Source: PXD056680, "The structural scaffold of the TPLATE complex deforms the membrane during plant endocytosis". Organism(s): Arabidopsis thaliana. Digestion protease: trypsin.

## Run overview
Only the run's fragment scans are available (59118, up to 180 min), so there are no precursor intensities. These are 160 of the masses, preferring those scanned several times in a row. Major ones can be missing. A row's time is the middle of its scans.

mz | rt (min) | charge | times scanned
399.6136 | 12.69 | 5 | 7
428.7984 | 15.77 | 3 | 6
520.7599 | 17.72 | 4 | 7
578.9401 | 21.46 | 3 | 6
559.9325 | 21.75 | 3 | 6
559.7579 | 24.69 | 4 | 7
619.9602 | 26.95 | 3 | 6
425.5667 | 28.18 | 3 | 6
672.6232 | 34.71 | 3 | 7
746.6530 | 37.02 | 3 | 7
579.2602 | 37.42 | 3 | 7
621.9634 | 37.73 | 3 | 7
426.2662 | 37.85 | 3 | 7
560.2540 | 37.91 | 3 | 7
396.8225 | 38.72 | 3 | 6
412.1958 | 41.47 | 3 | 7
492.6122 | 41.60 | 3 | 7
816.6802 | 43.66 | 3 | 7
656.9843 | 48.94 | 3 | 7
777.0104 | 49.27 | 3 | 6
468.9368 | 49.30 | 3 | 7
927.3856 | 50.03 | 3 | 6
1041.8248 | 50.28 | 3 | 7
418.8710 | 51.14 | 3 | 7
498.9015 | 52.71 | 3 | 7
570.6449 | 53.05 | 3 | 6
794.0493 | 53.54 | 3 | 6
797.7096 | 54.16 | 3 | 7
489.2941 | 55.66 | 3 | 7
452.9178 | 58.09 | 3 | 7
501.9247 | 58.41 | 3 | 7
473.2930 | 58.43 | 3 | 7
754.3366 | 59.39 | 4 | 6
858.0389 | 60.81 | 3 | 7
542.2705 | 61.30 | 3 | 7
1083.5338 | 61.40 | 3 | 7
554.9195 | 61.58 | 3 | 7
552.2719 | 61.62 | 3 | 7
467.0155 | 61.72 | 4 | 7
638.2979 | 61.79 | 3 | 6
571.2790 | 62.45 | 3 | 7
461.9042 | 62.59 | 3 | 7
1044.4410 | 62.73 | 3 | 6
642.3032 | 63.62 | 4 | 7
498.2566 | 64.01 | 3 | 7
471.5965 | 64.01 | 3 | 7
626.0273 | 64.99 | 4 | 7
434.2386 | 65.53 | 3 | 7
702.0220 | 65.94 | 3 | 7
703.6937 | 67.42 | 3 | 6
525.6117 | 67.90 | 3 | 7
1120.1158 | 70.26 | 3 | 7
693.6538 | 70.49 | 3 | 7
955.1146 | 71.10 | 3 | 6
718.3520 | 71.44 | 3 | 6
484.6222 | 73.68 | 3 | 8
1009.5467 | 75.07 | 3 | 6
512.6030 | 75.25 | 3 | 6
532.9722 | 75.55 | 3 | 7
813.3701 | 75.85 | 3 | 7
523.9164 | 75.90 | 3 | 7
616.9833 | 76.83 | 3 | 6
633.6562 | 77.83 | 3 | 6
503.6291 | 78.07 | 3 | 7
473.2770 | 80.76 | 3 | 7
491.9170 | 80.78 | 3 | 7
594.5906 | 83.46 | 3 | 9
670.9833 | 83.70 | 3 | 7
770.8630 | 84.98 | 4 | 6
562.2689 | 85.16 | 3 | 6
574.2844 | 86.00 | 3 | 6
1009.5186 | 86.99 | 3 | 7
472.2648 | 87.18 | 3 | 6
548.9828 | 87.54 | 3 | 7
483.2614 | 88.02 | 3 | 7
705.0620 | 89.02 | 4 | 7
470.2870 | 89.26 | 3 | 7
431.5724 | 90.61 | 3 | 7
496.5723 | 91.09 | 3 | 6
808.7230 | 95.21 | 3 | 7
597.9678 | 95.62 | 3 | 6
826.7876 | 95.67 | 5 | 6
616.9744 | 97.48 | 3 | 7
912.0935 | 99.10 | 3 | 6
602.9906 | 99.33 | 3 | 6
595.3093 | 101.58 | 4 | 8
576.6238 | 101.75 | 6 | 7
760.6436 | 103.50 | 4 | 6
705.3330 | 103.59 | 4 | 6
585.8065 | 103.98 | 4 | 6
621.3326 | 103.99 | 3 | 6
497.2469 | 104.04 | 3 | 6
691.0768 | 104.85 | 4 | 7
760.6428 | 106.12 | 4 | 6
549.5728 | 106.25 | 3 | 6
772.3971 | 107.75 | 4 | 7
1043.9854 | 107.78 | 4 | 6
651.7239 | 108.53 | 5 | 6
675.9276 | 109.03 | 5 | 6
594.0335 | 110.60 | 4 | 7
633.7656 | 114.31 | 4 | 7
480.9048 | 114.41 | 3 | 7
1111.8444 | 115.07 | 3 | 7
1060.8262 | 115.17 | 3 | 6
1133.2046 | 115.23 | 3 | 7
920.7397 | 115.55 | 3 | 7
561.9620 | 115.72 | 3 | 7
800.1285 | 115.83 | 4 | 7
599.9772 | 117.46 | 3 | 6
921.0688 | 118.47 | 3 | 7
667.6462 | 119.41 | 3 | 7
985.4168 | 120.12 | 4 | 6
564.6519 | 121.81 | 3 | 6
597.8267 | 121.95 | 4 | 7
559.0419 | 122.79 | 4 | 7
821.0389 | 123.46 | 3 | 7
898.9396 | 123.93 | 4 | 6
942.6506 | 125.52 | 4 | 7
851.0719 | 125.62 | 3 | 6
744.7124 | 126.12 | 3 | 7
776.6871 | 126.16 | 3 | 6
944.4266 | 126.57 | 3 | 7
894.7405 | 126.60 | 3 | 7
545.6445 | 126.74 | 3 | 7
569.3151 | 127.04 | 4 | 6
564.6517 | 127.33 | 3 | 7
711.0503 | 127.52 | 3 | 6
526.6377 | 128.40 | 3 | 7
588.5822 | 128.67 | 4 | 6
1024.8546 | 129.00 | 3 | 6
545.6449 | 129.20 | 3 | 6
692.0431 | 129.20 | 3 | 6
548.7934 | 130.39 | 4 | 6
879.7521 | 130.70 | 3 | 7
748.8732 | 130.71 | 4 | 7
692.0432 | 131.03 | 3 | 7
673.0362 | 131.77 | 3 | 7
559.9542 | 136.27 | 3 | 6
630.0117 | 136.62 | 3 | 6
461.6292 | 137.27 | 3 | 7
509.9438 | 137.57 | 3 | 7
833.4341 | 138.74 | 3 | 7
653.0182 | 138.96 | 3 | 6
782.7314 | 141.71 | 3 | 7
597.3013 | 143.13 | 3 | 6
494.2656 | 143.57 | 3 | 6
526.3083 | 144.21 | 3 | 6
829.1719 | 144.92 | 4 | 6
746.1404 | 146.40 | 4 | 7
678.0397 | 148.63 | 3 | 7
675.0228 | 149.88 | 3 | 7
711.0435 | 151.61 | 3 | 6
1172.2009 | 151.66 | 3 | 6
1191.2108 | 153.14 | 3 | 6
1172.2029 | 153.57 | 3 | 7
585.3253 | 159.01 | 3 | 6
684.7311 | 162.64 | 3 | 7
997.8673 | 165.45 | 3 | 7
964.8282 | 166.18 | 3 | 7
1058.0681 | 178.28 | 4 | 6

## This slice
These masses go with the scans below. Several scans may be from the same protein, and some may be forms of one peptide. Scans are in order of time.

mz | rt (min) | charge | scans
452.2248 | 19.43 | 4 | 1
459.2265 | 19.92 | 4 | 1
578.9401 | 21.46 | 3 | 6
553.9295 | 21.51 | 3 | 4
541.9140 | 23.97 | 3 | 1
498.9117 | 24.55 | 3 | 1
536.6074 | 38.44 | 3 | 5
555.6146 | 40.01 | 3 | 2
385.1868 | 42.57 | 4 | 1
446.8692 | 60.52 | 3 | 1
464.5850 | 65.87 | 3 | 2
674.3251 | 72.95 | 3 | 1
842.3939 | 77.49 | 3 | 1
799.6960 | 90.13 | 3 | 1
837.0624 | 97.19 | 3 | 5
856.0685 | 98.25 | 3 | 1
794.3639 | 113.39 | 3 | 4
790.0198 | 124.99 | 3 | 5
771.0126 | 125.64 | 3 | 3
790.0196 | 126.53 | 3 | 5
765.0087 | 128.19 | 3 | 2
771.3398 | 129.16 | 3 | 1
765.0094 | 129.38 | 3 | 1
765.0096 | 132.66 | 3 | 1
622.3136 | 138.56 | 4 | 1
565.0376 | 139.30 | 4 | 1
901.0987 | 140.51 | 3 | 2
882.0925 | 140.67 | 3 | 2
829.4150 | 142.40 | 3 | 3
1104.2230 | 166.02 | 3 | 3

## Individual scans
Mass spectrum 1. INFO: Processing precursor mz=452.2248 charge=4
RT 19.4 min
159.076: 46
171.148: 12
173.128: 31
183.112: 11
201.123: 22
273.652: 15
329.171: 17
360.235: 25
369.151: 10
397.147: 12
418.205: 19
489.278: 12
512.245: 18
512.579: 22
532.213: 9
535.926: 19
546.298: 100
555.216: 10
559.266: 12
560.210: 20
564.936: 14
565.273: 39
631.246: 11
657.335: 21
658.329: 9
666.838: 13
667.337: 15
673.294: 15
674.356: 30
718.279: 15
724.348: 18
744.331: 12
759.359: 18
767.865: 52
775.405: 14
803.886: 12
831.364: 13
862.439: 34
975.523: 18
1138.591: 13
Annotation: y3 at 360.24, y4 at 489.28, y5 at 546.30, y5 2+ at 273.65, y6 at 674.36, y7 at 775.41, y8 at 862.44, y9 at 975.52, y10 at 1138.59, y12 2+ at 666.84, y13 2+ at 724.35, y14 2+ at 767.87, y14 3+ at 512.25, y15 3+ at 535.93, y16 3+ at 564.94, b2 at 201.12, b8 at 831.36, y6-NH3 at 657.34, y6-NH3 2+ at 329.17, y12-NH3 2+ at 658.33, y14-NH3 2+ at 759.36, b2-H2O at 183.11, a2 at 173.13, int. SA at 159.08, int. SDGH at 397.15, y14 3+ 13C at 512.58, y12 2+ 13C at 667.34
Sequence: LSASDGHYISTQGEGRK
Probability correct: 0.99

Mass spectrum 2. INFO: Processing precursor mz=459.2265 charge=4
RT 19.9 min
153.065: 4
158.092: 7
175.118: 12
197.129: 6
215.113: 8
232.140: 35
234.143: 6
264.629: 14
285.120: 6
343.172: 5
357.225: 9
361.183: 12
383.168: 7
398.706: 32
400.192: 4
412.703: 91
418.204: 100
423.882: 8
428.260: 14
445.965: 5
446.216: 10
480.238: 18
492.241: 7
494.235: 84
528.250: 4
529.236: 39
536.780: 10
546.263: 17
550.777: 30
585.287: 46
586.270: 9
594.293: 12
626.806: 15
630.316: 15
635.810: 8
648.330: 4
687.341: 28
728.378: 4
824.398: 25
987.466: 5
Annotation: y1 at 175.12, y2 at 232.14, y3 at 361.18, y4 at 418.20, y5 at 546.26, b3 at 357.23, b4 at 428.26, b6 at 630.32, b7 at 687.34, b8 at 824.40, b8 2+ at 412.70, b9 at 987.47, b9 2+ at 494.24, b10 2+ at 550.78, b11 2+ at 594.29, y1-NH3 at 158.09, y2-NH3 at 215.11, y3-H2O at 343.17, y4-H2O at 400.19, y5-H2O at 528.25, y5-NH3 at 529.24, y5-H2O 2+ at 264.63, b11-H2O 2+ at 585.29, b12-H2O 2+ at 635.81
Sequence: RLSASDGHYISTQGEGR
Probability correct: 0.99

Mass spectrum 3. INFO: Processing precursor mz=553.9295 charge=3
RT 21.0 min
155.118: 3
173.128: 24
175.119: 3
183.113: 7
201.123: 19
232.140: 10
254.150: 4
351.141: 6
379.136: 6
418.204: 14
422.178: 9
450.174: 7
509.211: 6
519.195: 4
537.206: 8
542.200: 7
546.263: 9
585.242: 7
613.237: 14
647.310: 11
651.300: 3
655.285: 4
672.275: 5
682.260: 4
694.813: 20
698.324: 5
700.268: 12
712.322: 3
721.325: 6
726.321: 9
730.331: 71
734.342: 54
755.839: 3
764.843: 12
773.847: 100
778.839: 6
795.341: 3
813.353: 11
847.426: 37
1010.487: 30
Relative to scan 1, this peptide measures about 146.10 Da lighter. Recurring here: that scan's b2. Moved by the same mass, divided by the ion's charge: that scan's y13 2+ to 651.30 (y12 2+ here), y14 2+ to 694.81 (y13 2+ here).
Annotation: y1 at 175.12, y2 at 232.14, y4 at 418.20, y5 at 546.26, y6 at 647.31, y7 at 734.34, y8 at 847.43, y9 at 1010.49, y12 2+ at 651.30, y13 2+ at 694.81, y14 2+ at 730.33, y15 2+ at 773.85, b2 at 201.12, b8 at 813.35, y14-H2O 2+ at 721.33, y15-H2O 2+ at 764.84, b2-H2O at 183.11, b3-H2O at 254.15, b8-H2O at 795.34, a2 at 173.13, int. SD(-h2o)GH at 379.14
Sequence: LSASD(-h2o)GHYISTQGEGR
Probability correct: 0.80
Close rivals: something else, 0.20

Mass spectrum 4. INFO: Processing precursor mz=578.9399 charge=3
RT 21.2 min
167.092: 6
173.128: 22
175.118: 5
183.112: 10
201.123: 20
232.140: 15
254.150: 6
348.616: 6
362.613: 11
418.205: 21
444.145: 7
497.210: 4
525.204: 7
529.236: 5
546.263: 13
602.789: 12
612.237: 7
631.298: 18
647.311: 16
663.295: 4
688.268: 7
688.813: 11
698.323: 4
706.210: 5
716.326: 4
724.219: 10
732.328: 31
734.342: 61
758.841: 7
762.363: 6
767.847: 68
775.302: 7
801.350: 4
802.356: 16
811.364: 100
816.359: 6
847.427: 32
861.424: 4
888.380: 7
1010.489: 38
Against scan 1, this peptide measures about 71.07 Da lighter. The peaks in common include scan 1's b2. Moved by the same mass, divided by the ion's charge: scan 1's y4 to 418.21, y12 2+ to 631.30 (y11 2+ here), y13 2+ to 688.81 (y12 2+ here), y14 2+ to 732.33 (y13 2+ here).
Annotation: y1 at 175.12, y2 at 232.14, y4 at 418.21, y5 at 546.26, y6 at 647.31, y7 at 734.34, y8 at 847.43, y9 at 1010.49, y10 2+ at 602.79, y11 2+ at 631.30, y12 2+ at 688.81, y13 2+ at 732.33, y14 2+ at 767.85, y15 2+ at 811.36, b2 at 201.12, b8 at 888.38, y5-NH3 at 529.24, y7-H2O at 716.33, y14-H2O 2+ at 758.84, y15-H2O 2+ at 802.36, b2-H2O at 183.11, b3-H2O at 254.15, a2 at 173.13
Sequence: LSASDGH(cam)YISTQGEGR
Probability correct: 0.90

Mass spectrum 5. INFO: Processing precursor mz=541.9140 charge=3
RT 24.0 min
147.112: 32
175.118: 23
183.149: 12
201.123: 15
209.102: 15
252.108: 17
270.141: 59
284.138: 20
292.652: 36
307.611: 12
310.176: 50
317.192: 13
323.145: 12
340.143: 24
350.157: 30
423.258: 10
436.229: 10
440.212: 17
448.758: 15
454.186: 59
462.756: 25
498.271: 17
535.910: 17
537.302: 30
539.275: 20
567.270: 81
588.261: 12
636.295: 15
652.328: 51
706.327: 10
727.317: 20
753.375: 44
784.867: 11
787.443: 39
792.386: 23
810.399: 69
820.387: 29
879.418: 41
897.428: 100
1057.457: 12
Annotation: y1 at 147.11, y2 at 310.18, y3 at 423.26, y4 at 537.30, y5 at 652.33, y6 at 753.38, y7 at 810.40, y8 at 897.43, y9 at 1057.46, b3 at 340.14, b4 at 454.19, b5 at 567.27, b5 2+ at 284.14, y7-H2O at 792.39, y8-H2O at 879.42, y8-H2O 2+ at 440.21, a5 at 539.28, prec-H2O 3+ at 535.91, int. AH at 209.10, int. HN at 252.11, int. AHN at 323.15, int. AHNL at 436.23
Sequence: MAHNLC(cam)SGTDNIYK
Probability correct: 0.99

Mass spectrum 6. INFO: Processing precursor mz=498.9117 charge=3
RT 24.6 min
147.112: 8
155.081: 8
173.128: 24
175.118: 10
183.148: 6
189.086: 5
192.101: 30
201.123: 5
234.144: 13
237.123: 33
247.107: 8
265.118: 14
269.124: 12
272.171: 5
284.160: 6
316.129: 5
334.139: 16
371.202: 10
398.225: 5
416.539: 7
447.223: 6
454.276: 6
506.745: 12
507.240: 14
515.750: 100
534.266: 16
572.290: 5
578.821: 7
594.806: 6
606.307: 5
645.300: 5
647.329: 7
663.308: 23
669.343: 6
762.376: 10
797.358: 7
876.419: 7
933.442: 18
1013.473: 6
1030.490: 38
Annotation: y1 at 147.11, y2 at 234.14, y3 at 371.20, y4 at 534.27, y5 at 663.31, y6 at 762.38, y7 at 876.42, y8 at 933.44, y9 at 1030.49, y9 2+ at 515.75, y10 2+ at 572.29, b2 at 265.12, y5-H2O at 645.30, y9-NH3 at 1013.47, y9-H2O 2+ at 506.75, y9-NH3 2+ at 507.24, b2-H2O at 247.11, b3-H2O at 334.14, b4-H2O at 447.22, a2 at 237.12, int. PG at 155.08, int. SI-CO at 173.13, int. TS at 189.09, int. SI at 201.12, int. PGN at 269.12
Sequence: YTSIPGNVEYHSK
Probability correct: 0.99

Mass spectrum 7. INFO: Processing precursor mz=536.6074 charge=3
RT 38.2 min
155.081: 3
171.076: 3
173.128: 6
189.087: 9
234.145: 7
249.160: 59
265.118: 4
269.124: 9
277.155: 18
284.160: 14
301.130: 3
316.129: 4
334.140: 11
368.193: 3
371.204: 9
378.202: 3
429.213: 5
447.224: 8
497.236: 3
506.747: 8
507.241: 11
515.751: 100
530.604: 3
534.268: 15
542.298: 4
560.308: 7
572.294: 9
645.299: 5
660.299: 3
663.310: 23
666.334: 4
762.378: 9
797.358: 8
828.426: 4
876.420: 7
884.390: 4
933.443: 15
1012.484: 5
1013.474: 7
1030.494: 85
Against scan 6, this peptide measures about 113.09 Da heavier. Shared peaks include that scan's y4, y5, y6, y7, y8, y9, y9 2+ and y10 2+. Moved by the same mass: that scan's b2 to 378.20 (b3 here).
Annotation: y2 at 234.15, y3 at 371.20, y4 at 534.27, y5 at 663.31, y6 at 762.38, y7 at 876.42, y8 at 933.44, y9 at 1030.49, y9 2+ at 515.75, y10 2+ at 572.29, y12 2+ at 666.33, b2 at 277.16, b3 at 378.20, y5-H2O at 645.30, y9-H2O at 1012.48, y9-NH3 at 1013.47, y9-H2O 2+ at 506.75, y9-NH3 2+ at 507.24, b4-H2O at 447.22, b5-H2O at 560.31, b8-H2O at 828.43, a2 at 249.16, prec-H2O 3+ at 530.60, int. PG at 155.08, int. TS-H2O at 171.08, int. TS at 189.09, int. YT at 265.12, int. PGN at 269.12, int. YH at 301.13, int. PGNV at 368.19, int. PGNVE at 497.24, int. PGNVEY at 660.30
Sequence: LYTSIPGNVEYHSK
Probability correct: 0.99

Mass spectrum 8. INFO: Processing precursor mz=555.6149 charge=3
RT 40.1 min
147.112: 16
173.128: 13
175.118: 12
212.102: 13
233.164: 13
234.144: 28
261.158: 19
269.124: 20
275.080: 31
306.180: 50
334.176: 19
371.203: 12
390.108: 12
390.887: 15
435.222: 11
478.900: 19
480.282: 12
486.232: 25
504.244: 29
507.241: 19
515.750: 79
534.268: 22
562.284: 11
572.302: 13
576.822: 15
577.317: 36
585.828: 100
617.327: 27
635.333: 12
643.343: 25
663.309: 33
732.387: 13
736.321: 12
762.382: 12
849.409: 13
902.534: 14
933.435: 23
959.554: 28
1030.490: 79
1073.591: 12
Relative to scan 7, this peptide measures about 57.02 Da heavier. Recurring here: that scan's y2, y3, y4, y5, y6, y8, y9 and y9 2+. Shifted by that mass: scan 7's b2 to 334.18, b3 to 435.22.
Annotation: y1 at 147.11, y2 at 234.14, y3 at 371.20, y4 at 534.27, y5 at 663.31, y6 at 762.38, y8 at 933.44, y9 at 1030.49, y9 2+ at 515.75, b2 at 334.18, b3 at 435.22, b5 at 635.33, b6 at 732.39, y9-NH3 2+ at 507.24, b4-H2O at 504.24, b5-H2O at 617.33, a2 at 306.18, int. PGN at 269.12
Sequence: (cam)-LYTSIPGNVEYHSK
Probability correct: 0.70
Close rivals: something else, 0.30

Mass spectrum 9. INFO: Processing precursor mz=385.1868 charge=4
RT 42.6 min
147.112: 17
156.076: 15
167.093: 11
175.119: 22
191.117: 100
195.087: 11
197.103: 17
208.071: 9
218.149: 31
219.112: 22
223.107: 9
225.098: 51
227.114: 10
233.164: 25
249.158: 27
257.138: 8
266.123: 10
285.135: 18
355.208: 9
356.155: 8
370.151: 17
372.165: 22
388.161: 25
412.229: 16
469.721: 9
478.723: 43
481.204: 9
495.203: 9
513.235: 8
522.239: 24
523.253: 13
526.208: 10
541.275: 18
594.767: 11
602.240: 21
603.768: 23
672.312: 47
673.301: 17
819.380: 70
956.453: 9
Annotation: y1 at 147.11, y2 at 218.15, y3 at 355.21, y4 at 412.23, y5 at 541.28, y6 at 672.31, y7 at 819.38, y8 2+ at 478.72, y9 2+ at 522.24, y10 2+ at 603.77, b2 at 219.11, y8-H2O 2+ at 469.72, y9-H2O 2+ at 513.24, y10-H2O 2+ at 594.77, a2 at 191.12, int. GH-CO at 167.09, int. GH at 195.09, int. SH-CO at 197.10, int. SH at 225.10, int. HF-CO at 257.14, int. GHA at 266.12, int. HF at 285.14, int. YSH-H2O at 370.15, int. SHF at 372.17, int. YSH at 388.16
Sequence: AFLYSHFMEGHAK
Probability correct: 0.99

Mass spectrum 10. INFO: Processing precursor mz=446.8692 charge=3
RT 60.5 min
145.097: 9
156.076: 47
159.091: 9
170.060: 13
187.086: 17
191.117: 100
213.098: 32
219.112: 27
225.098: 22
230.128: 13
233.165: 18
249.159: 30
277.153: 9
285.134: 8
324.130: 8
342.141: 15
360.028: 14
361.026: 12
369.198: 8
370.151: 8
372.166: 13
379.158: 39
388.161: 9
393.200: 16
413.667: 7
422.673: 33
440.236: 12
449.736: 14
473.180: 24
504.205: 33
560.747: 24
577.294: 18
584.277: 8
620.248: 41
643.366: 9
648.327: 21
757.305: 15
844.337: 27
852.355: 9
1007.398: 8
Against scan 9, the neutral mass is about 199.13 Da lighter. Recurring here: that scan's b2. Shifted by that mass: that scan's y3 to 156.08 (y1 here), y4 to 213.10 (y2 here), y5 to 342.14 (y3 here), y6 to 473.18 (y4 here), y7 to 620.25 (y5 here).
Annotation: y1 at 156.08, y2 at 213.10, y3 at 342.14, y4 at 473.18, y5 at 620.25, y6 at 757.31, y6 2+ at 379.16, y7 at 844.34, y7 2+ at 422.67, y8 at 1007.40, y8 2+ at 504.21, y9 2+ at 560.75, b2 at 219.11, y3-H2O at 324.13, y6-H2O 2+ at 370.15, y7-H2O 2+ at 413.67, a2 at 191.12, int. SH at 225.10, int. LY-CO at 249.16, int. LY at 277.15, int. HF at 285.13, int. SHF at 372.17, int. YSH at 388.16
Sequence: AFLYSHFMEGH
Probability correct: 0.99

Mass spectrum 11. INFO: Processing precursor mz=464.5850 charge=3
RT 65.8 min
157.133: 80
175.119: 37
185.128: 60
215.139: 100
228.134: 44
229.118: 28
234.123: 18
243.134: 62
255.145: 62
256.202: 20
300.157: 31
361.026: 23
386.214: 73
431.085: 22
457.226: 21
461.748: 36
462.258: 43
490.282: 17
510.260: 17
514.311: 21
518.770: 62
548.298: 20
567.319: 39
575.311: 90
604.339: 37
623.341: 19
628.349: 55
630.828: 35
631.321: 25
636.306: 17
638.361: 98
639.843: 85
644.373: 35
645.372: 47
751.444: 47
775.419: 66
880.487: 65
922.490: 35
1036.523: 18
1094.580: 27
Annotation: y1 at 175.12, y3 at 386.21, y4 at 514.31, y5 at 628.35, y6 at 775.42, y7 at 922.49, y7 2+ at 461.75, y8 at 1036.52, y8 2+ at 518.77, y9 2+ at 575.31, b2 at 243.13, y8-NH3 2+ at 510.26, y10-H2O 2+ at 630.83, y10-NH3 2+ at 631.32, a2 at 215.14, int. LN at 228.13
Sequence: LELNFFNKPNR
Probability correct: 0.99

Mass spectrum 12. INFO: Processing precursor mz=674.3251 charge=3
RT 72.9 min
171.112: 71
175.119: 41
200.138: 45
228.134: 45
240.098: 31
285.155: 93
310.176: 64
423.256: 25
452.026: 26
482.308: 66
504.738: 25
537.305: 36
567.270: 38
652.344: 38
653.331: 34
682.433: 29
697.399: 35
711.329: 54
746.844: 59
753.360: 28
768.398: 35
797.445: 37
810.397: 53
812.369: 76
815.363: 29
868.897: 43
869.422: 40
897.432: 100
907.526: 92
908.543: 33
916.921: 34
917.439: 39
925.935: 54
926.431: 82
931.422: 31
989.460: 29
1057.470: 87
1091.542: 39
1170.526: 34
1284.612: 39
Relative to scan 5, this peptide measures about 397.23 Da heavier. Shared peaks include that scan's y2, y3, y4, y7, y8 and y9.
Annotation: y2 at 310.18, y3 at 423.26, y4 at 537.31, y7 at 810.40, y8 at 897.43, y9 at 1057.47, y10 at 1170.53, y11 at 1284.61, y12 2+ at 711.33, y13 2+ at 746.84, y14 2+ at 812.37, y15 2+ at 868.90, y16 2+ at 925.94, b2 at 171.11, b3 at 285.16, y16-H2O 2+ at 916.92, int. LN-CO at 200.14, int. LN at 228.13, y16 2+ 13C at 926.43
Sequence: GLNLMAHNLC(cam)SGTDNIYK
Probability correct: 0.99

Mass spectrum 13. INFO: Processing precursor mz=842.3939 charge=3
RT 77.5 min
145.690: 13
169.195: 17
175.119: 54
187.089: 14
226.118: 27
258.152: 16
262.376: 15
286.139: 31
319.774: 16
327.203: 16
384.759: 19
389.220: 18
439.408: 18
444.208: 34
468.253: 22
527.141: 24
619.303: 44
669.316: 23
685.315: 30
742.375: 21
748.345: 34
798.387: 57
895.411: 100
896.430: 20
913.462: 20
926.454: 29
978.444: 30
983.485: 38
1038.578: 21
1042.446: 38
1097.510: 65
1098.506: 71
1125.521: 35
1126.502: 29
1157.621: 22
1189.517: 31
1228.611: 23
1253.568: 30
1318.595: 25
Annotation: y1 at 175.12, y5 at 619.30, y6 at 748.35, y7 at 895.41, y8 at 1042.45, y9 at 1189.52, b4 at 444.21, b7 at 685.32, b8 at 798.39, b9 at 926.45, b10 at 983.49, y8-CH4SO at 978.44, y20-H2O 2+ at 1125.52, int. PQ at 226.12
Sequence: KEADPSGIQGPQQFM(ox)FETEVDR
Probability correct: 0.99

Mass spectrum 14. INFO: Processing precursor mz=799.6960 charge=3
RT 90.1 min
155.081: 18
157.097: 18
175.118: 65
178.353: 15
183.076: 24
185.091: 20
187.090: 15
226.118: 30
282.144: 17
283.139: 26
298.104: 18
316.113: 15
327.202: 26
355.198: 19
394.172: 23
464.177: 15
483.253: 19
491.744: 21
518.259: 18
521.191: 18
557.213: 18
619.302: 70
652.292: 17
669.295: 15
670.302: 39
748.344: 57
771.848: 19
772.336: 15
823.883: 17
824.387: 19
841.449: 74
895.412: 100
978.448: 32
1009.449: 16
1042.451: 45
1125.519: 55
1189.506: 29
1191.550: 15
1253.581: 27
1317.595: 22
Compared with scan 13, the neutral mass is about 128.09 Da lighter. Recurring here: that scan's y1, y5, y6, y7, y8 and y9. Shifted by that mass: that scan's b4 to 316.11 (b3 here), b7 to 557.21 (b6 here), b8 to 670.30 (b7 here).
Annotation: y1 at 175.12, y4 at 518.26, y5 at 619.30, y6 at 748.34, y7 at 895.41, y8 at 1042.45, y9 at 1189.51, y12 2+ at 771.85, b3 at 316.11, b6 at 557.21, b7 at 670.30, y8-CH4SO at 978.45, y10-CH4SO at 1253.58, y20-H2O 2+ at 1125.52, b2-H2O at 183.08, b3-H2O at 298.10, b7-H2O at 652.29, int. GP at 155.08, int. PS-CO at 157.10, int. PS at 185.09, int. PQ at 226.12, int. QGP at 283.14, int. PSGI at 355.20, int. PSGIQ at 483.25
Sequence: EADPSGIQGPQQFM(ox)FETEVDR
Probability correct: 0.99

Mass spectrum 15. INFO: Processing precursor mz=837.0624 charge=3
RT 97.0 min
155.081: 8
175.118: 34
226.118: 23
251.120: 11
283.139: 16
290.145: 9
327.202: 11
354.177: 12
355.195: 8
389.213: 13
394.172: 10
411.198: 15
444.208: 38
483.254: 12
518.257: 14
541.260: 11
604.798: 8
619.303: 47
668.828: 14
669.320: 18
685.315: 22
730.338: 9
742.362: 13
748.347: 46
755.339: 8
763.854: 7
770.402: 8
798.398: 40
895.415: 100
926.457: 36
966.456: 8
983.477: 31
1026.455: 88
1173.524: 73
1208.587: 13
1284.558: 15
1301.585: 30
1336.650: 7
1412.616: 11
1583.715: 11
Compared with scan 13, the neutral mass is about 15.99 Da lighter. Recurring here: scan 13's b7, b8, b9, b10, y1, y5, y6 and y7. Moved by the same mass: scan 13's y8 to 1026.46, y9 to 1173.52.
Annotation: y1 at 175.12, y2 at 290.15, y3 at 389.21, y4 at 518.26, y5 at 619.30, y6 at 748.35, y7 at 895.42, y8 at 1026.46, y9 at 1173.52, y10 at 1301.59, y12 2+ at 763.85, y13 at 1583.72, b4 at 444.21, b5 at 541.26, b7 at 685.32, b8 at 798.40, b9 at 926.46, b10 at 983.48, b12 at 1208.59, b12 2+ at 604.80, b13 at 1336.65, b13 2+ at 668.83, b14 2+ at 742.36, y4-NH3 2+ at 251.12, y6-H2O at 730.34, y10-NH3 at 1284.56, y11-NH3 at 1412.62, y12-NH3 2+ at 755.34, b10-NH3 at 966.46, a8 at 770.40, int. GP at 155.08, int. PQ at 226.12, int. QGP at 283.14, int. PQQ at 354.18, int. PSGI at 355.20, int. QGPQ at 411.20, int. PSGIQ at 483.25
Sequence: KEADPSGIQGPQQFMFETEVDR
Probability correct: 0.99

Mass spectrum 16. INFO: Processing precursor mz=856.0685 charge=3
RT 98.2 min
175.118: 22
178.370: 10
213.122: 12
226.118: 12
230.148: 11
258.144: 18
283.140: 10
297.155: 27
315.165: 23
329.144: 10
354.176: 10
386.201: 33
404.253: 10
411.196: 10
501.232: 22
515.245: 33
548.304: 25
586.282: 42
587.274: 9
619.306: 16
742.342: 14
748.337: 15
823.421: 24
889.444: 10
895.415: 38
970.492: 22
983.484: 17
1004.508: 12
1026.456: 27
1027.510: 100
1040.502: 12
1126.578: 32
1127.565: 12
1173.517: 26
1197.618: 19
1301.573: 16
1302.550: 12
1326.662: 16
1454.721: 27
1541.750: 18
Compared with scan 15, this peptide measures about 57.02 Da heavier. Shared peaks include that scan's y1, y5, y6, y7, y8, y9 and y10. Moved by the same mass: scan 15's b4 to 501.23, b7 to 742.34, b9 to 983.48, b10 to 1040.50.
Annotation: y1 at 175.12, y5 at 619.31, y6 at 748.34, y7 at 895.42, y8 at 1026.46, y9 at 1173.52, y9 2+ at 587.27, y10 at 1301.57, b2 at 315.17, b3 at 386.20, b4 at 501.23, b7 at 742.34, b9 at 983.48, b10 at 1040.50, b2-H2O at 297.16, int. SGI at 258.14, int. QGP at 283.14, int. PQQ at 354.18, int. QGPQ at 411.20
Sequence: (cam)-KEADPSGIQGPQQFMFETEVDR
Probability correct: 0.60
Close rivals: KE(cam)ADPSGIQGPQQFMFETEVDR, 0.10; something else, 0.30

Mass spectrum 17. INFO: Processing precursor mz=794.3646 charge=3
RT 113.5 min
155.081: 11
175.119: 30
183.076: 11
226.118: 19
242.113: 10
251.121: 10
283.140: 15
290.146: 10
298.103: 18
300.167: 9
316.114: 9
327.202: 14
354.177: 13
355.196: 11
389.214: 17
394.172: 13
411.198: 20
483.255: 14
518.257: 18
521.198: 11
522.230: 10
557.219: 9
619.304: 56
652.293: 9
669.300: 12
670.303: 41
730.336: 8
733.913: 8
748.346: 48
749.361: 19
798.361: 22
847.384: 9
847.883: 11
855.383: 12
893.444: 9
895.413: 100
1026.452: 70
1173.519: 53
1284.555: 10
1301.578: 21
Compared with scan 14, the neutral mass is about 15.99 Da lighter. The peaks in common include that scan's b3, b6, b7, y1, y4, y5, y6 and y7. Shifted by that mass: that scan's y8 to 1026.45, y9 to 1173.52.
Annotation: y1 at 175.12, y2 at 290.15, y3 at 389.21, y4 at 518.26, y5 at 619.30, y6 at 748.35, y7 at 895.41, y8 at 1026.45, y9 at 1173.52, y10 at 1301.58, b3 at 316.11, b6 at 557.22, b7 at 670.30, b8 at 798.36, b9 at 855.38, y4-NH3 2+ at 251.12, y6-H2O at 730.34, y10-NH3 at 1284.56, y14-H2O 2+ at 847.38, y14-NH3 2+ at 847.88, b2-H2O at 183.08, b3-H2O at 298.10, b7-H2O at 652.29, int. GP at 155.08, int. PQ at 226.12, int. PSG at 242.11, int. QGP at 283.14, int. PQQ at 354.18, int. PSGI at 355.20, int. QGPQ at 411.20, int. PSGIQ at 483.26
Sequence: EADPSGIQGPQQFMFETEVDR
Probability correct: 0.99

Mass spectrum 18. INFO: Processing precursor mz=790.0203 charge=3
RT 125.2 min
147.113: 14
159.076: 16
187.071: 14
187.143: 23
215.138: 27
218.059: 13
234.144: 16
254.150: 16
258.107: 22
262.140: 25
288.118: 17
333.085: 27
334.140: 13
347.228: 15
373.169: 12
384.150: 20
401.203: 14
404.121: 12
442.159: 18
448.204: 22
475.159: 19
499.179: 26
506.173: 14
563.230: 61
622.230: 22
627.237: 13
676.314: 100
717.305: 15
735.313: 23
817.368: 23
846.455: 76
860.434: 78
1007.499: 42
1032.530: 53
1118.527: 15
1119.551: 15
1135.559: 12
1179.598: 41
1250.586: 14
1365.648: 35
Annotation: y1 at 147.11, y2 at 262.14, y3 at 448.20, y4 at 563.23, y5 at 676.31, y7 at 860.43, y8 at 1007.50, y9 at 1135.56, y10 at 1250.59, y14 2+ at 817.37, b2 at 218.06, b3 at 333.09, b4 at 404.12, b5 at 475.16, b6 at 622.23, b7 at 735.31, y9-NH3 at 1118.53, b7-H2O at 717.31, int. DA-CO at 159.08, int. DA at 187.07, int. DAA at 258.11, int. GPND at 384.15, int. PNDD at 442.16
Sequence: GC(cam)DAAFIGPNDDQFAILDE(cam)DK
Probability correct: 0.65
Close rivals: GC(cam)DAAFIGPNDDQFAILD(cam)EDK, 0.10; something else, 0.25

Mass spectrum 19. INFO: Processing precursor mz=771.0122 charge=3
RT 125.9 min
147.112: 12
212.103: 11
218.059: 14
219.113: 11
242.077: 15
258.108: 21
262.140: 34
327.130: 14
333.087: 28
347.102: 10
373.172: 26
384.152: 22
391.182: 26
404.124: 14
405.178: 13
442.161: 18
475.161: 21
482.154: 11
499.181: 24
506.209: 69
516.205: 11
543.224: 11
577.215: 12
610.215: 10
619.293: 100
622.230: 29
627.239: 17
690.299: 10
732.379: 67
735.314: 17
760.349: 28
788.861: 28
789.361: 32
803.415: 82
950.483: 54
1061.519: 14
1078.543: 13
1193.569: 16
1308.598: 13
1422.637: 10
Annotation: y1 at 147.11, y2 at 262.14, y3 at 391.18, y4 at 506.21, y5 at 619.29, y6 at 732.38, y7 at 803.42, y8 at 950.48, y9 at 1078.54, y10 at 1193.57, y11 at 1308.60, y12 at 1422.64, y13 2+ at 760.35, y14 2+ at 788.86, b2 at 218.06, b3 at 333.09, b4 at 404.12, b5 at 475.16, b6 at 622.23, b7 at 735.31, y3-H2O at 373.17, y9-NH3 at 1061.52, int. PN at 212.10, int. AF at 219.11, int. DAA at 258.11, int. PND at 327.13, int. C(cam)DA at 347.10, int. GPND at 384.15, int. DAAF at 405.18, y14 2+ 13C at 789.36
Sequence: GC(cam)DAAFIGPNDDQFAILDEDK
Probability correct: 0.99

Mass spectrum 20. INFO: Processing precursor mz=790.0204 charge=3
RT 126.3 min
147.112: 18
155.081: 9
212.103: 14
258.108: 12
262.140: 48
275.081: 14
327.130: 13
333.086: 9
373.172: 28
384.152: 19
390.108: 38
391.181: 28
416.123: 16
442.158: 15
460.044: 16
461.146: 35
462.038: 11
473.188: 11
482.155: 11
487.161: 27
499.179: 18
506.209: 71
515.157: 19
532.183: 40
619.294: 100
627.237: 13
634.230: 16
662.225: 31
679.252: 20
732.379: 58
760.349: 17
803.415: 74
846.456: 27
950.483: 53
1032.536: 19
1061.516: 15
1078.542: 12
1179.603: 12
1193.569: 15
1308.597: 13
Compared with scan 19, the neutral mass is about 57.02 Da heavier. Recurring here: that scan's y5, y6, y7, y8, y9, y10, y11 and y13 2+. Moved by the same mass: scan 19's b2 to 275.08, b3 to 390.11, b4 to 461.15, b5 to 532.18, b6 to 679.25.
Annotation: y1 at 147.11, y2 at 262.14, y3 at 391.18, y4 at 506.21, y5 at 619.29, y6 at 732.38, y7 at 803.42, y8 at 950.48, y9 at 1078.54, y10 at 1193.57, y11 at 1308.60, y13 2+ at 760.35, b2 at 275.08, b3 at 390.11, b4 at 461.15, b5 at 532.18, b6 at 679.25, y3-H2O at 373.17, y9-NH3 at 1061.52, int. GP at 155.08, int. PN at 212.10, int. DAA at 258.11, int. PND at 327.13, int. GPND at 384.15, int. PNDD at 442.16, int. LDED at 473.19
Sequence: (cam)-GC(cam)DAAFIGPNDDQFAILDEDK
Probability correct: 0.85
Close rivals: something else, 0.15

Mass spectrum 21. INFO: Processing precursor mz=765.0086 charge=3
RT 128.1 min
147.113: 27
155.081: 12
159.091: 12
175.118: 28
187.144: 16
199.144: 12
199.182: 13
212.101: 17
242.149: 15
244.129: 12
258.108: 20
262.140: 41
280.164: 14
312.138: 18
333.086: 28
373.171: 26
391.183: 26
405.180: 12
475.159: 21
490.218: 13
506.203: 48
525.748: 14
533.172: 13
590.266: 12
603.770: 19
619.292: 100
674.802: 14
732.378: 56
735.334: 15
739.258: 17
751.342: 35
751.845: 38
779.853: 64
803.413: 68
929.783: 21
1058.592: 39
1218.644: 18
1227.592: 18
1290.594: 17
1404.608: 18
Annotation: y1 at 147.11, y2 at 262.14, y3 at 391.18, y4 at 506.20, y5 at 619.29, y6 at 732.38, y7 at 803.41, y11 at 1290.59, y13 2+ at 751.34, y14 2+ at 779.85, b3 at 333.09, b5 at 475.16, y2-H2O at 244.13, y3-H2O at 373.17, int. GP at 155.08, int. PN at 212.10, int. DAA at 258.11, y13 2+ 13C at 751.85
Sequence: GC(cam)DAAFIGPND(-h2o)DQFAILDEDK
Probability correct: 0.45
Close rivals: GC(cam)DAAFIGPNDD(-h2o)QFAILDEDK, 0.45; something else, 0.10

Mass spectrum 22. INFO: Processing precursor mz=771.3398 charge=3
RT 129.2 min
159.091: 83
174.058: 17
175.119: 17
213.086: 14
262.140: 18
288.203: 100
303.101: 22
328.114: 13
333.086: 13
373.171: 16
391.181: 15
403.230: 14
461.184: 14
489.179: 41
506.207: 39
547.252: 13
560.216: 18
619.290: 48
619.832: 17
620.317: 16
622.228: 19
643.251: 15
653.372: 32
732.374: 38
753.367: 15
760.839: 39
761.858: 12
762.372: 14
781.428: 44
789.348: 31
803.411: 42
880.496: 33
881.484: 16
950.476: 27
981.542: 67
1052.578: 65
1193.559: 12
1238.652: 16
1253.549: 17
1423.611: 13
Against scan 19, the neutral mass is about 0.98 Da heavier. Recurring here: that scan's y2, y3, y4, y5, y6, y7, y8 and y10. Moved by the same mass, divided by the ion's charge: that scan's y12 to 1423.61, y13 2+ to 760.84, y14 2+ to 789.35.
Annotation: y2 at 262.14, y3 at 391.18, y4 at 506.21, y5 at 619.29, y6 at 732.37, y7 at 803.41, y8 at 950.48, y10 at 1193.56, y12 at 1423.61, y13 2+ at 760.84, y14 2+ at 789.35, b3 at 333.09, b6 at 622.23, y3-H2O at 373.17, y4-NH3 at 489.18, int. PN(deam)D at 328.11, int. AAFI at 403.23
Sequence: GC(cam)DAAFIGPN(deam)DDQFAILDEDK
Probability correct: 0.95

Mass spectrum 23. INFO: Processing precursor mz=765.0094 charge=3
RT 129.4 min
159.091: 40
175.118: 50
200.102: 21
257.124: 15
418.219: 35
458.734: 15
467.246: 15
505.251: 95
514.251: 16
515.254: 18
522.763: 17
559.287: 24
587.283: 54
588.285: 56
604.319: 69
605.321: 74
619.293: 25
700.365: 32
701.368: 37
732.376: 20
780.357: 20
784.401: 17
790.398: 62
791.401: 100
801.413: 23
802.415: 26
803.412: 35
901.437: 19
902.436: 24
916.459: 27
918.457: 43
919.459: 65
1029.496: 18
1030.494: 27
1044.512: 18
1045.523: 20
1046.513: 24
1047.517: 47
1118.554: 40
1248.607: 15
Annotation: y5 at 619.29, y6 at 732.38, y7 at 803.41, y10 2+ at 588.29, y19-H2O 2+ at 1029.50
Sequence: GC(cam)DAAFIGPNDD(-h2o)QFAILDEDK
Probability correct: 0.15
Close rivals: GC(cam)DAAFIGPND(-h2o)DQFAILDEDK, 0.10; GC(cam)D(-h2o)AAFIGPNDDQFAILDEDK, 0.10; something else, 0.65

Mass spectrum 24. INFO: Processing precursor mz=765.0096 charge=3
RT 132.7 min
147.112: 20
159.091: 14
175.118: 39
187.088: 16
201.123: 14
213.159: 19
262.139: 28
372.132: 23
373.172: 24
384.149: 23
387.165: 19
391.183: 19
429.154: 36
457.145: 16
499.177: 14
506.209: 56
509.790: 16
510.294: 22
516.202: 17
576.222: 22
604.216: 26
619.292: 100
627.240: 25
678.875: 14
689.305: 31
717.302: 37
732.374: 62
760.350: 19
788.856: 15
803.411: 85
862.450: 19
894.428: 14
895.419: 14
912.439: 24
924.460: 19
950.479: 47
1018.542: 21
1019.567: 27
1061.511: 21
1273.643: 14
Against scan 19, the neutral mass is about 18.01 Da lighter. The peaks in common include that scan's y3, y4, y5, y6, y7, y8, y13 2+ and y14 2+. Moved by the same mass: scan 19's b5 to 457.15, b6 to 604.22, b7 to 717.30.
Annotation: y1 at 147.11, y2 at 262.14, y3 at 391.18, y4 at 506.21, y5 at 619.29, y6 at 732.37, y7 at 803.41, y8 at 950.48, y13 2+ at 760.35, y14 2+ at 788.86, b5 at 457.15, b6 at 604.22, b7 at 717.30, y3-H2O at 373.17, y3-H2O 2+ at 187.09, y9-NH3 at 1061.51, a5 at 429.15, a6 at 576.22, a7 at 689.31, int. GPND at 384.15, int. D(-h2o)AAF at 387.17
Sequence: GC(cam)D(-h2o)AAFIGPNDDQFAILDEDK
Probability correct: 0.85
Close rivals: something else, 0.15

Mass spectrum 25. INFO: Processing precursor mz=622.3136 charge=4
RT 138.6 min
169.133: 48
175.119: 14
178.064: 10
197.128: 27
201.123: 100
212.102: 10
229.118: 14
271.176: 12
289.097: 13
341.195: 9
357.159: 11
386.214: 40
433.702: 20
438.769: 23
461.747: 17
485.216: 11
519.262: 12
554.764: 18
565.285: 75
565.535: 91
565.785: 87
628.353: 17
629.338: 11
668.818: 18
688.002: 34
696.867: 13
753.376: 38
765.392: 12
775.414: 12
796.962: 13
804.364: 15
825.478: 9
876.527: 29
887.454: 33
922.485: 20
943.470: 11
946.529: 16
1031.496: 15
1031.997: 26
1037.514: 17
Against scan 11, the neutral mass is about 1094.49 Da heavier. Shared peaks include that scan's y1, y3, y5, y6, y7 and y7 2+.
Annotation: y1 at 175.12, y3 at 386.21, y5 at 628.35, y6 at 775.41, y7 at 922.49, y7 2+ at 461.75, y8 at 1037.51, y8 2+ at 519.26, y11 2+ at 696.87, y12 2+ at 765.39, y14 2+ at 887.45, y16 2+ at 1031.50, y16 3+ at 688.00, y18 3+ at 753.38, y18 4+ at 565.29, b2 at 229.12, b11 2+ at 668.82, a2 at 201.12, int. PV-CO at 169.13, int. PV at 197.13, int. PN at 212.10, int. C(cam)Q at 289.10, int. PVC(cam) at 357.16, int. PVC(cam)Q at 485.22, y18 4+ 13C at 565.54, y18 4+ 13C2 at 565.79, y16 2+ 13C at 1032.00
Sequence: DIPVC(cam)QPFHLELN(deam)FFNKPNR
Probability correct: 0.99

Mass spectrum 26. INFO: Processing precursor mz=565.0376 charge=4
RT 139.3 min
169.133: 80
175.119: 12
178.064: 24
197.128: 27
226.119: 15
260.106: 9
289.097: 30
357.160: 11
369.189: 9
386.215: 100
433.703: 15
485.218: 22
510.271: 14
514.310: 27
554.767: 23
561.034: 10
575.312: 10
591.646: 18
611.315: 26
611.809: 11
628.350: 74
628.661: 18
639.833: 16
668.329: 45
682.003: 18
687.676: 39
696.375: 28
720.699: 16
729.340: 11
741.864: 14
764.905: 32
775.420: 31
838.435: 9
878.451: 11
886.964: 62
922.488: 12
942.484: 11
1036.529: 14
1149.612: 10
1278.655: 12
Compared with scan 11, this peptide measures about 865.39 Da heavier. The peaks in common include scan 11's y1, y3, y4, y5, y6, y7, y8 and y9 2+.
Annotation: y1 at 175.12, y3 at 386.22, y4 at 514.31, y5 at 628.35, y6 at 775.42, y7 at 922.49, y8 at 1036.53, y9 at 1149.61, y9 2+ at 575.31, y10 at 1278.66, y10 2+ at 639.83, y11 2+ at 696.38, y12 2+ at 764.91, y12 3+ at 510.27, y13 2+ at 838.44, y14 2+ at 886.96, y14 3+ at 591.65, y16 3+ at 687.68, y17 3+ at 720.70, b2 at 197.13, b3 at 357.16, b4 at 485.22, b6 at 729.34, b7 2+ at 433.70, b9 2+ at 554.77, b11 2+ at 668.33, b12 2+ at 741.86, y3-NH3 at 369.19, y14-NH3 2+ at 878.45, y15-NH3 2+ at 942.48, a2 at 169.13, int. QP at 226.12, int. VC(cam) at 260.11, int. C(cam)Q at 289.10
Sequence: PVC(cam)QPFHLELNFFNKPNR
Probability correct: 0.99

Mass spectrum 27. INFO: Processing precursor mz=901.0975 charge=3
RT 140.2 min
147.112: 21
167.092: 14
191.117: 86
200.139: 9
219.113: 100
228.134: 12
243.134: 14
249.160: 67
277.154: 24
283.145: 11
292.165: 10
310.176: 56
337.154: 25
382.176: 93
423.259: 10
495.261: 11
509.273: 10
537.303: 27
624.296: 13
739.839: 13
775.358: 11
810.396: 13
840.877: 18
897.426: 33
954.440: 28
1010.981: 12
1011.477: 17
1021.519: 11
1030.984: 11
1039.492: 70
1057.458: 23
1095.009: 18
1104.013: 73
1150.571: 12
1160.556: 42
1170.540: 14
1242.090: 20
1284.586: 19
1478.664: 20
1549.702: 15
Relative to scan 12, this peptide measures about 680.32 Da heavier. Recurring here: scan 12's y2, y3, y4, y7, y8, y9, y10 and y11.
Annotation: y1 at 147.11, y2 at 310.18, y3 at 423.26, y4 at 537.30, y7 at 810.40, y8 at 897.43, y9 at 1057.46, y10 at 1170.54, y11 at 1284.59, y12 at 1478.66, y12 2+ at 739.84, y13 at 1549.70, y13 2+ at 775.36, y14 2+ at 840.88, y16 2+ at 954.44, y17 2+ at 1010.98, y18 2+ at 1039.49, y19 2+ at 1104.01, y20 2+ at 1160.56, y21 2+ at 1242.09, b2 at 219.11, b3 at 382.18, b4 at 495.26, b5 at 624.30, y2-H2O at 292.17, y18-NH3 2+ at 1030.98, y19-H2O 2+ at 1095.01, a2 at 191.12, int. LN-CO at 200.14, int. LN at 228.13, int. IE at 243.13, int. YI-CO at 249.16, int. YI at 277.15, y17 2+ 13C at 1011.48
Sequence: AFYIEGLNLMAH(cam)NLC(cam)SGTDNIYK
Probability correct: 0.90

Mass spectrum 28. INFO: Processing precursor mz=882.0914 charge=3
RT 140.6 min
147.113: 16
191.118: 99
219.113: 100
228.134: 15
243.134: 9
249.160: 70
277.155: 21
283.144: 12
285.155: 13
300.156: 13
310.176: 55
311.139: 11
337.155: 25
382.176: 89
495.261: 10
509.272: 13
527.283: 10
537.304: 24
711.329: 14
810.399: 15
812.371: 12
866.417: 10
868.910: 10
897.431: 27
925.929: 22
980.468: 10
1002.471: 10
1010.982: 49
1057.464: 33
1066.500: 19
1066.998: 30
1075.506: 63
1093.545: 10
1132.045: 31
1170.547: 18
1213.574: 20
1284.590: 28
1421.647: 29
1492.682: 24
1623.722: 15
Relative to scan 27, the neutral mass is about 57.02 Da lighter. Recurring here: that scan's y1, y2, y4, y7, y8, y9, y10 and y11. Moved by the same mass, divided by the ion's charge: that scan's y12 to 1421.65, y12 2+ to 711.33, y13 to 1492.68, y14 2+ to 812.37, y16 2+ to 925.93.
Annotation: y1 at 147.11, y2 at 310.18, y4 at 537.30, y7 at 810.40, y8 at 897.43, y9 at 1057.46, y10 at 1170.55, y11 at 1284.59, y12 at 1421.65, y12 2+ at 711.33, y13 at 1492.68, y14 at 1623.72, y14 2+ at 812.37, y15 2+ at 868.91, y16 2+ at 925.93, y18 2+ at 1010.98, y19 2+ at 1075.51, y20 2+ at 1132.05, y21 2+ at 1213.57, b2 at 219.11, b3 at 382.18, b4 at 495.26, y18-NH3 2+ at 1002.47, y19-H2O 2+ at 1066.50, y19-NH3 2+ at 1067.00, a2 at 191.12, int. LN at 228.13, int. IE at 243.13, int. YI-CO at 249.16, int. YI at 277.16, int. FY-CO at 283.14, int. GLN at 285.16, int. IEG at 300.16, int. FY at 311.14
Sequence: AFYIEGLNLMAHNLC(cam)SGTDNIYK
Probability correct: 0.99

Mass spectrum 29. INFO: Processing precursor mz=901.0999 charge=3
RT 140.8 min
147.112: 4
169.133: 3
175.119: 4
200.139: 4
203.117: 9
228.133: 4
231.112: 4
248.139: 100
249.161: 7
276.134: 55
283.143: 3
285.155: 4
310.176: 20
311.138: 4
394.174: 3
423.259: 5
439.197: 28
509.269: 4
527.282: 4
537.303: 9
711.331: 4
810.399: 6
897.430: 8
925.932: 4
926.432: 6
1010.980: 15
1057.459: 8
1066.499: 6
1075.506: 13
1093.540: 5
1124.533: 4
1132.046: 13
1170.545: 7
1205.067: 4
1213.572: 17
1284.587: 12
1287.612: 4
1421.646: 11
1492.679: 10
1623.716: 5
Same precursor as scan 27. A modification may sit on another residue here, which would move the fragments between the two sites. Shared peaks include scan 27's y2, y3, y4, y7, y8, y9, y10 and y11.
Annotation: y1 at 147.11, y2 at 310.18, y3 at 423.26, y4 at 537.30, y7 at 810.40, y8 at 897.43, y9 at 1057.46, y10 at 1170.55, y11 at 1284.59, y12 at 1421.65, y12 2+ at 711.33, y13 at 1492.68, y14 at 1623.72, y16 2+ at 925.93, y18 2+ at 1010.98, y19 2+ at 1075.51, y20 2+ at 1132.05, y21 2+ at 1213.57, b2 at 276.13, b3 at 439.20, y19-H2O 2+ at 1066.50, y21-NH3 2+ at 1205.07, a2 at 248.14, int. LN-CO at 200.14, int. LN at 228.13, int. FY-CO at 283.14, int. GLN at 285.16, int. FY at 311.14, y16 2+ 13C at 926.43
Sequence: (cam)-AFYIEGLNLMAHNLC(cam)SGTDNIYK
Probability correct: 0.65
Close rivals: something else, 0.35

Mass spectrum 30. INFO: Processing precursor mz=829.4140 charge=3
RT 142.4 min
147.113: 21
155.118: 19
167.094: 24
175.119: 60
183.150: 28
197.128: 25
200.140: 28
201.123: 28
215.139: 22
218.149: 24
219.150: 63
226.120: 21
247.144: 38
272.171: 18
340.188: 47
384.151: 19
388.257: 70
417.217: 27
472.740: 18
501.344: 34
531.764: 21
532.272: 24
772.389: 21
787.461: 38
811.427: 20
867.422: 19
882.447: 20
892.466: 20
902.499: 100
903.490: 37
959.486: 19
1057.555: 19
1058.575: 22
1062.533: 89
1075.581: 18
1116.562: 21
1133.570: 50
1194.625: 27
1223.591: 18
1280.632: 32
Annotation: y1 at 147.11, y2 at 218.15, y4 at 388.26, y5 at 501.34, y8 at 787.46, y9 at 902.50, y10 at 1062.53, y10 2+ at 531.76, y11 at 1133.57, y12 at 1280.63, b2 at 247.14, b5 at 532.27, b10 at 1075.58, y2-H2O at 200.14, y2-NH3 at 201.12, b4-H2O at 417.22, b10-H2O at 1057.56, a2 at 219.15, int. TL-H2O at 197.13, int. TL at 215.14, int. PIE at 340.19
Sequence: VFSTPIESTLMFAC(cam)N(deam)GTQIGLAK
Probability correct: 0.99

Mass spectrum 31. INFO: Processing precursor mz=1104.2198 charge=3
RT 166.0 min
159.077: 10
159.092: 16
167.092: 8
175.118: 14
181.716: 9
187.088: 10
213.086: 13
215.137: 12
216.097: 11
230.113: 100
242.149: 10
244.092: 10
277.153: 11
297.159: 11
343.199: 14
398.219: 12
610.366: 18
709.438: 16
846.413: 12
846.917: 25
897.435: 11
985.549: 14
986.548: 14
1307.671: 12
Annotation: y2 at 230.11, y3 at 343.20, b3 at 398.22, b5 at 610.37, b6 at 709.44, b8 at 985.55, b15 2+ at 846.41, y2-NH3 at 213.09, int. TG at 159.08, int. TN at 216.10, int. QL at 242.15, int. NE at 244.09, int. LY at 277.15, Imm-W at 159.09, b8 13C at 986.55
Sequence: HLFLVVFEFSGATNEVVLYWENTGSQLPN
Probability correct: 0.90

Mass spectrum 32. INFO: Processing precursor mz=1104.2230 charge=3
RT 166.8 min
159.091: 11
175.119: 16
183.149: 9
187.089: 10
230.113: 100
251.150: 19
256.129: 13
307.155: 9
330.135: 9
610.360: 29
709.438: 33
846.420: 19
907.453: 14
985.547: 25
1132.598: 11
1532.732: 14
Same precursor as scan 31. The peaks in common include that scan's b6, b8, b15 2+ and y2.
Annotation: y2 at 230.11, b2 at 251.15, b6 at 709.44, b8 at 985.55, b15 2+ at 846.42, Imm-W at 159.09
Sequence: HLFLVVFEFSGATNEVVLYWENTGSQLPN
Probability correct: 0.90

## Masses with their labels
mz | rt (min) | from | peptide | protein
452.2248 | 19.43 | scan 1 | LSASDGHYISTQGEGRK | Transducin/WD40 repeat-like superfamily protein (A0A654FHP1)
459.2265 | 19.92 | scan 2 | RLSASDGHYISTQGEGR | Transducin/WD40 repeat-like superfamily protein (A0A654FHP1)
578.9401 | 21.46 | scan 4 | LSASDGH(cam)YISTQGEGR | Transducin/WD40 repeat-like superfamily protein (A0A654FHP1)
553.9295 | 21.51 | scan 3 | LSASD(-h2o)GHYISTQGEGR (uncertain) | Transducin/WD40 repeat-like superfamily protein (A0A654FHP1), if the peptide is right
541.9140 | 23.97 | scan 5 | MAHNLC(cam)SGTDNIYK | Transducin/WD40 repeat-like superfamily protein (A0A654FHP1)
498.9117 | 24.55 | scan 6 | YTSIPGNVEYHSK | Transducin/WD40 repeat-like superfamily protein (A0A654FHP1)
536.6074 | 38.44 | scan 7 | LYTSIPGNVEYHSK | Transducin/WD40 repeat-like superfamily protein (A0A654FHP1)
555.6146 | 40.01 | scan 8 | (cam)-LYTSIPGNVEYHSK (uncertain) | Transducin/WD40 repeat-like superfamily protein (A0A654FHP1), if the peptide is right
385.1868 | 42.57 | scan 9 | AFLYSHFMEGHAK | Transducin/WD40 repeat-like superfamily protein (A0A654FHP1)
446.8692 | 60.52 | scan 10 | AFLYSHFMEGH | Transducin/WD40 repeat-like superfamily protein (A0A654FHP1)
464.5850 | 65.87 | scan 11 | LELNFFNKPNR | Transducin/WD40 repeat-like superfamily protein (A0A654FHP1)
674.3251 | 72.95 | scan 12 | GLNLMAHNLC(cam)SGTDNIYK | Transducin/WD40 repeat-like superfamily protein (A0A654FHP1)
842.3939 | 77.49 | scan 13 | KEADPSGIQGPQQFM(ox)FETEVDR | Transducin/WD40 repeat-like superfamily protein (A0A654FHP1)
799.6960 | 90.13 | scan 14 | EADPSGIQGPQQFM(ox)FETEVDR | Transducin/WD40 repeat-like superfamily protein (A0A654FHP1)
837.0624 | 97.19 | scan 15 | KEADPSGIQGPQQFMFETEVDR | Transducin/WD40 repeat-like superfamily protein (A0A654FHP1)
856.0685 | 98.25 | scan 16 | (cam)-KEADPSGIQGPQQFMFETEVDR (uncertain) | Transducin/WD40 repeat-like superfamily protein (A0A654FHP1), if the peptide is right
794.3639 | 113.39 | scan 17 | EADPSGIQGPQQFMFETEVDR | Transducin/WD40 repeat-like superfamily protein (A0A654FHP1)
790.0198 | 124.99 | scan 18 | GC(cam)DAAFIGPNDDQFAILDE(cam)DK (uncertain) | Transducin/WD40 repeat-like superfamily protein (A0A654FHP1), if the peptide is right
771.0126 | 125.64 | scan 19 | GC(cam)DAAFIGPNDDQFAILDEDK | Transducin/WD40 repeat-like superfamily protein (A0A654FHP1)
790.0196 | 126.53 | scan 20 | (cam)-GC(cam)DAAFIGPNDDQFAILDEDK | Transducin/WD40 repeat-like superfamily protein (A0A654FHP1)
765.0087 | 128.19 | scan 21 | GC(cam)DAAFIGPND(-h2o)DQFAILDEDK (site uncertain) | Transducin/WD40 repeat-like superfamily protein (A0A654FHP1)
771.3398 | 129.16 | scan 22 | GC(cam)DAAFIGPN(deam)DDQFAILDEDK | Transducin/WD40 repeat-like superfamily protein (A0A654FHP1)
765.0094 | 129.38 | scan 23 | GC(cam)DAAFIGPNDD(-h2o)QFAILDEDK (only a guess) | Transducin/WD40 repeat-like superfamily protein (A0A654FHP1), if the peptide is right
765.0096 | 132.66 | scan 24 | GC(cam)D(-h2o)AAFIGPNDDQFAILDEDK | Transducin/WD40 repeat-like superfamily protein (A0A654FHP1)
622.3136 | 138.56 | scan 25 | DIPVC(cam)QPFHLELN(deam)FFNKPNR | Transducin/WD40 repeat-like superfamily protein (A0A654FHP1)
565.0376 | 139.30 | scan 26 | PVC(cam)QPFHLELNFFNKPNR | Transducin/WD40 repeat-like superfamily protein (A0A654FHP1)
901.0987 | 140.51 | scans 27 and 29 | AFYIEGLNLMAH(cam)NLC(cam)SGTDNIYK | Transducin/WD40 repeat-like superfamily protein (A0A654FHP1)
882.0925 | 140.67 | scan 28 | AFYIEGLNLMAHNLC(cam)SGTDNIYK | Transducin/WD40 repeat-like superfamily protein (A0A654FHP1)
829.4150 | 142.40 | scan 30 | VFSTPIESTLMFAC(cam)N(deam)GTQIGLAK | Transducin/WD40 repeat-like superfamily protein (A0A654FHP1)
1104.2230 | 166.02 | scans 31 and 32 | HLFLVVFEFSGATNEVVLYWENTGSQLPN | Transducin/WD40 repeat-like superfamily protein (A0A654FHP1)

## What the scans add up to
- Scans 1, 2, 4, 5, 6, 7, 9, 10, 11, 12, 13, 14, 15, 17, 19, 20, 21, 22, 24, 25, 26, 27, 28, 30, 31 and 32: 18 peptides of Transducin/WD40 repeat-like superfamily protein (AN1_LOCUS15418, A0A654FHP1). These scans cover residues 413-425, 446-465, 473-495, 497-510, 519-547, 555-575, 604-648 and 654-671 of its 1584 residues. Scans 3, 8, 16, 18, 23 and 29 may belong here too.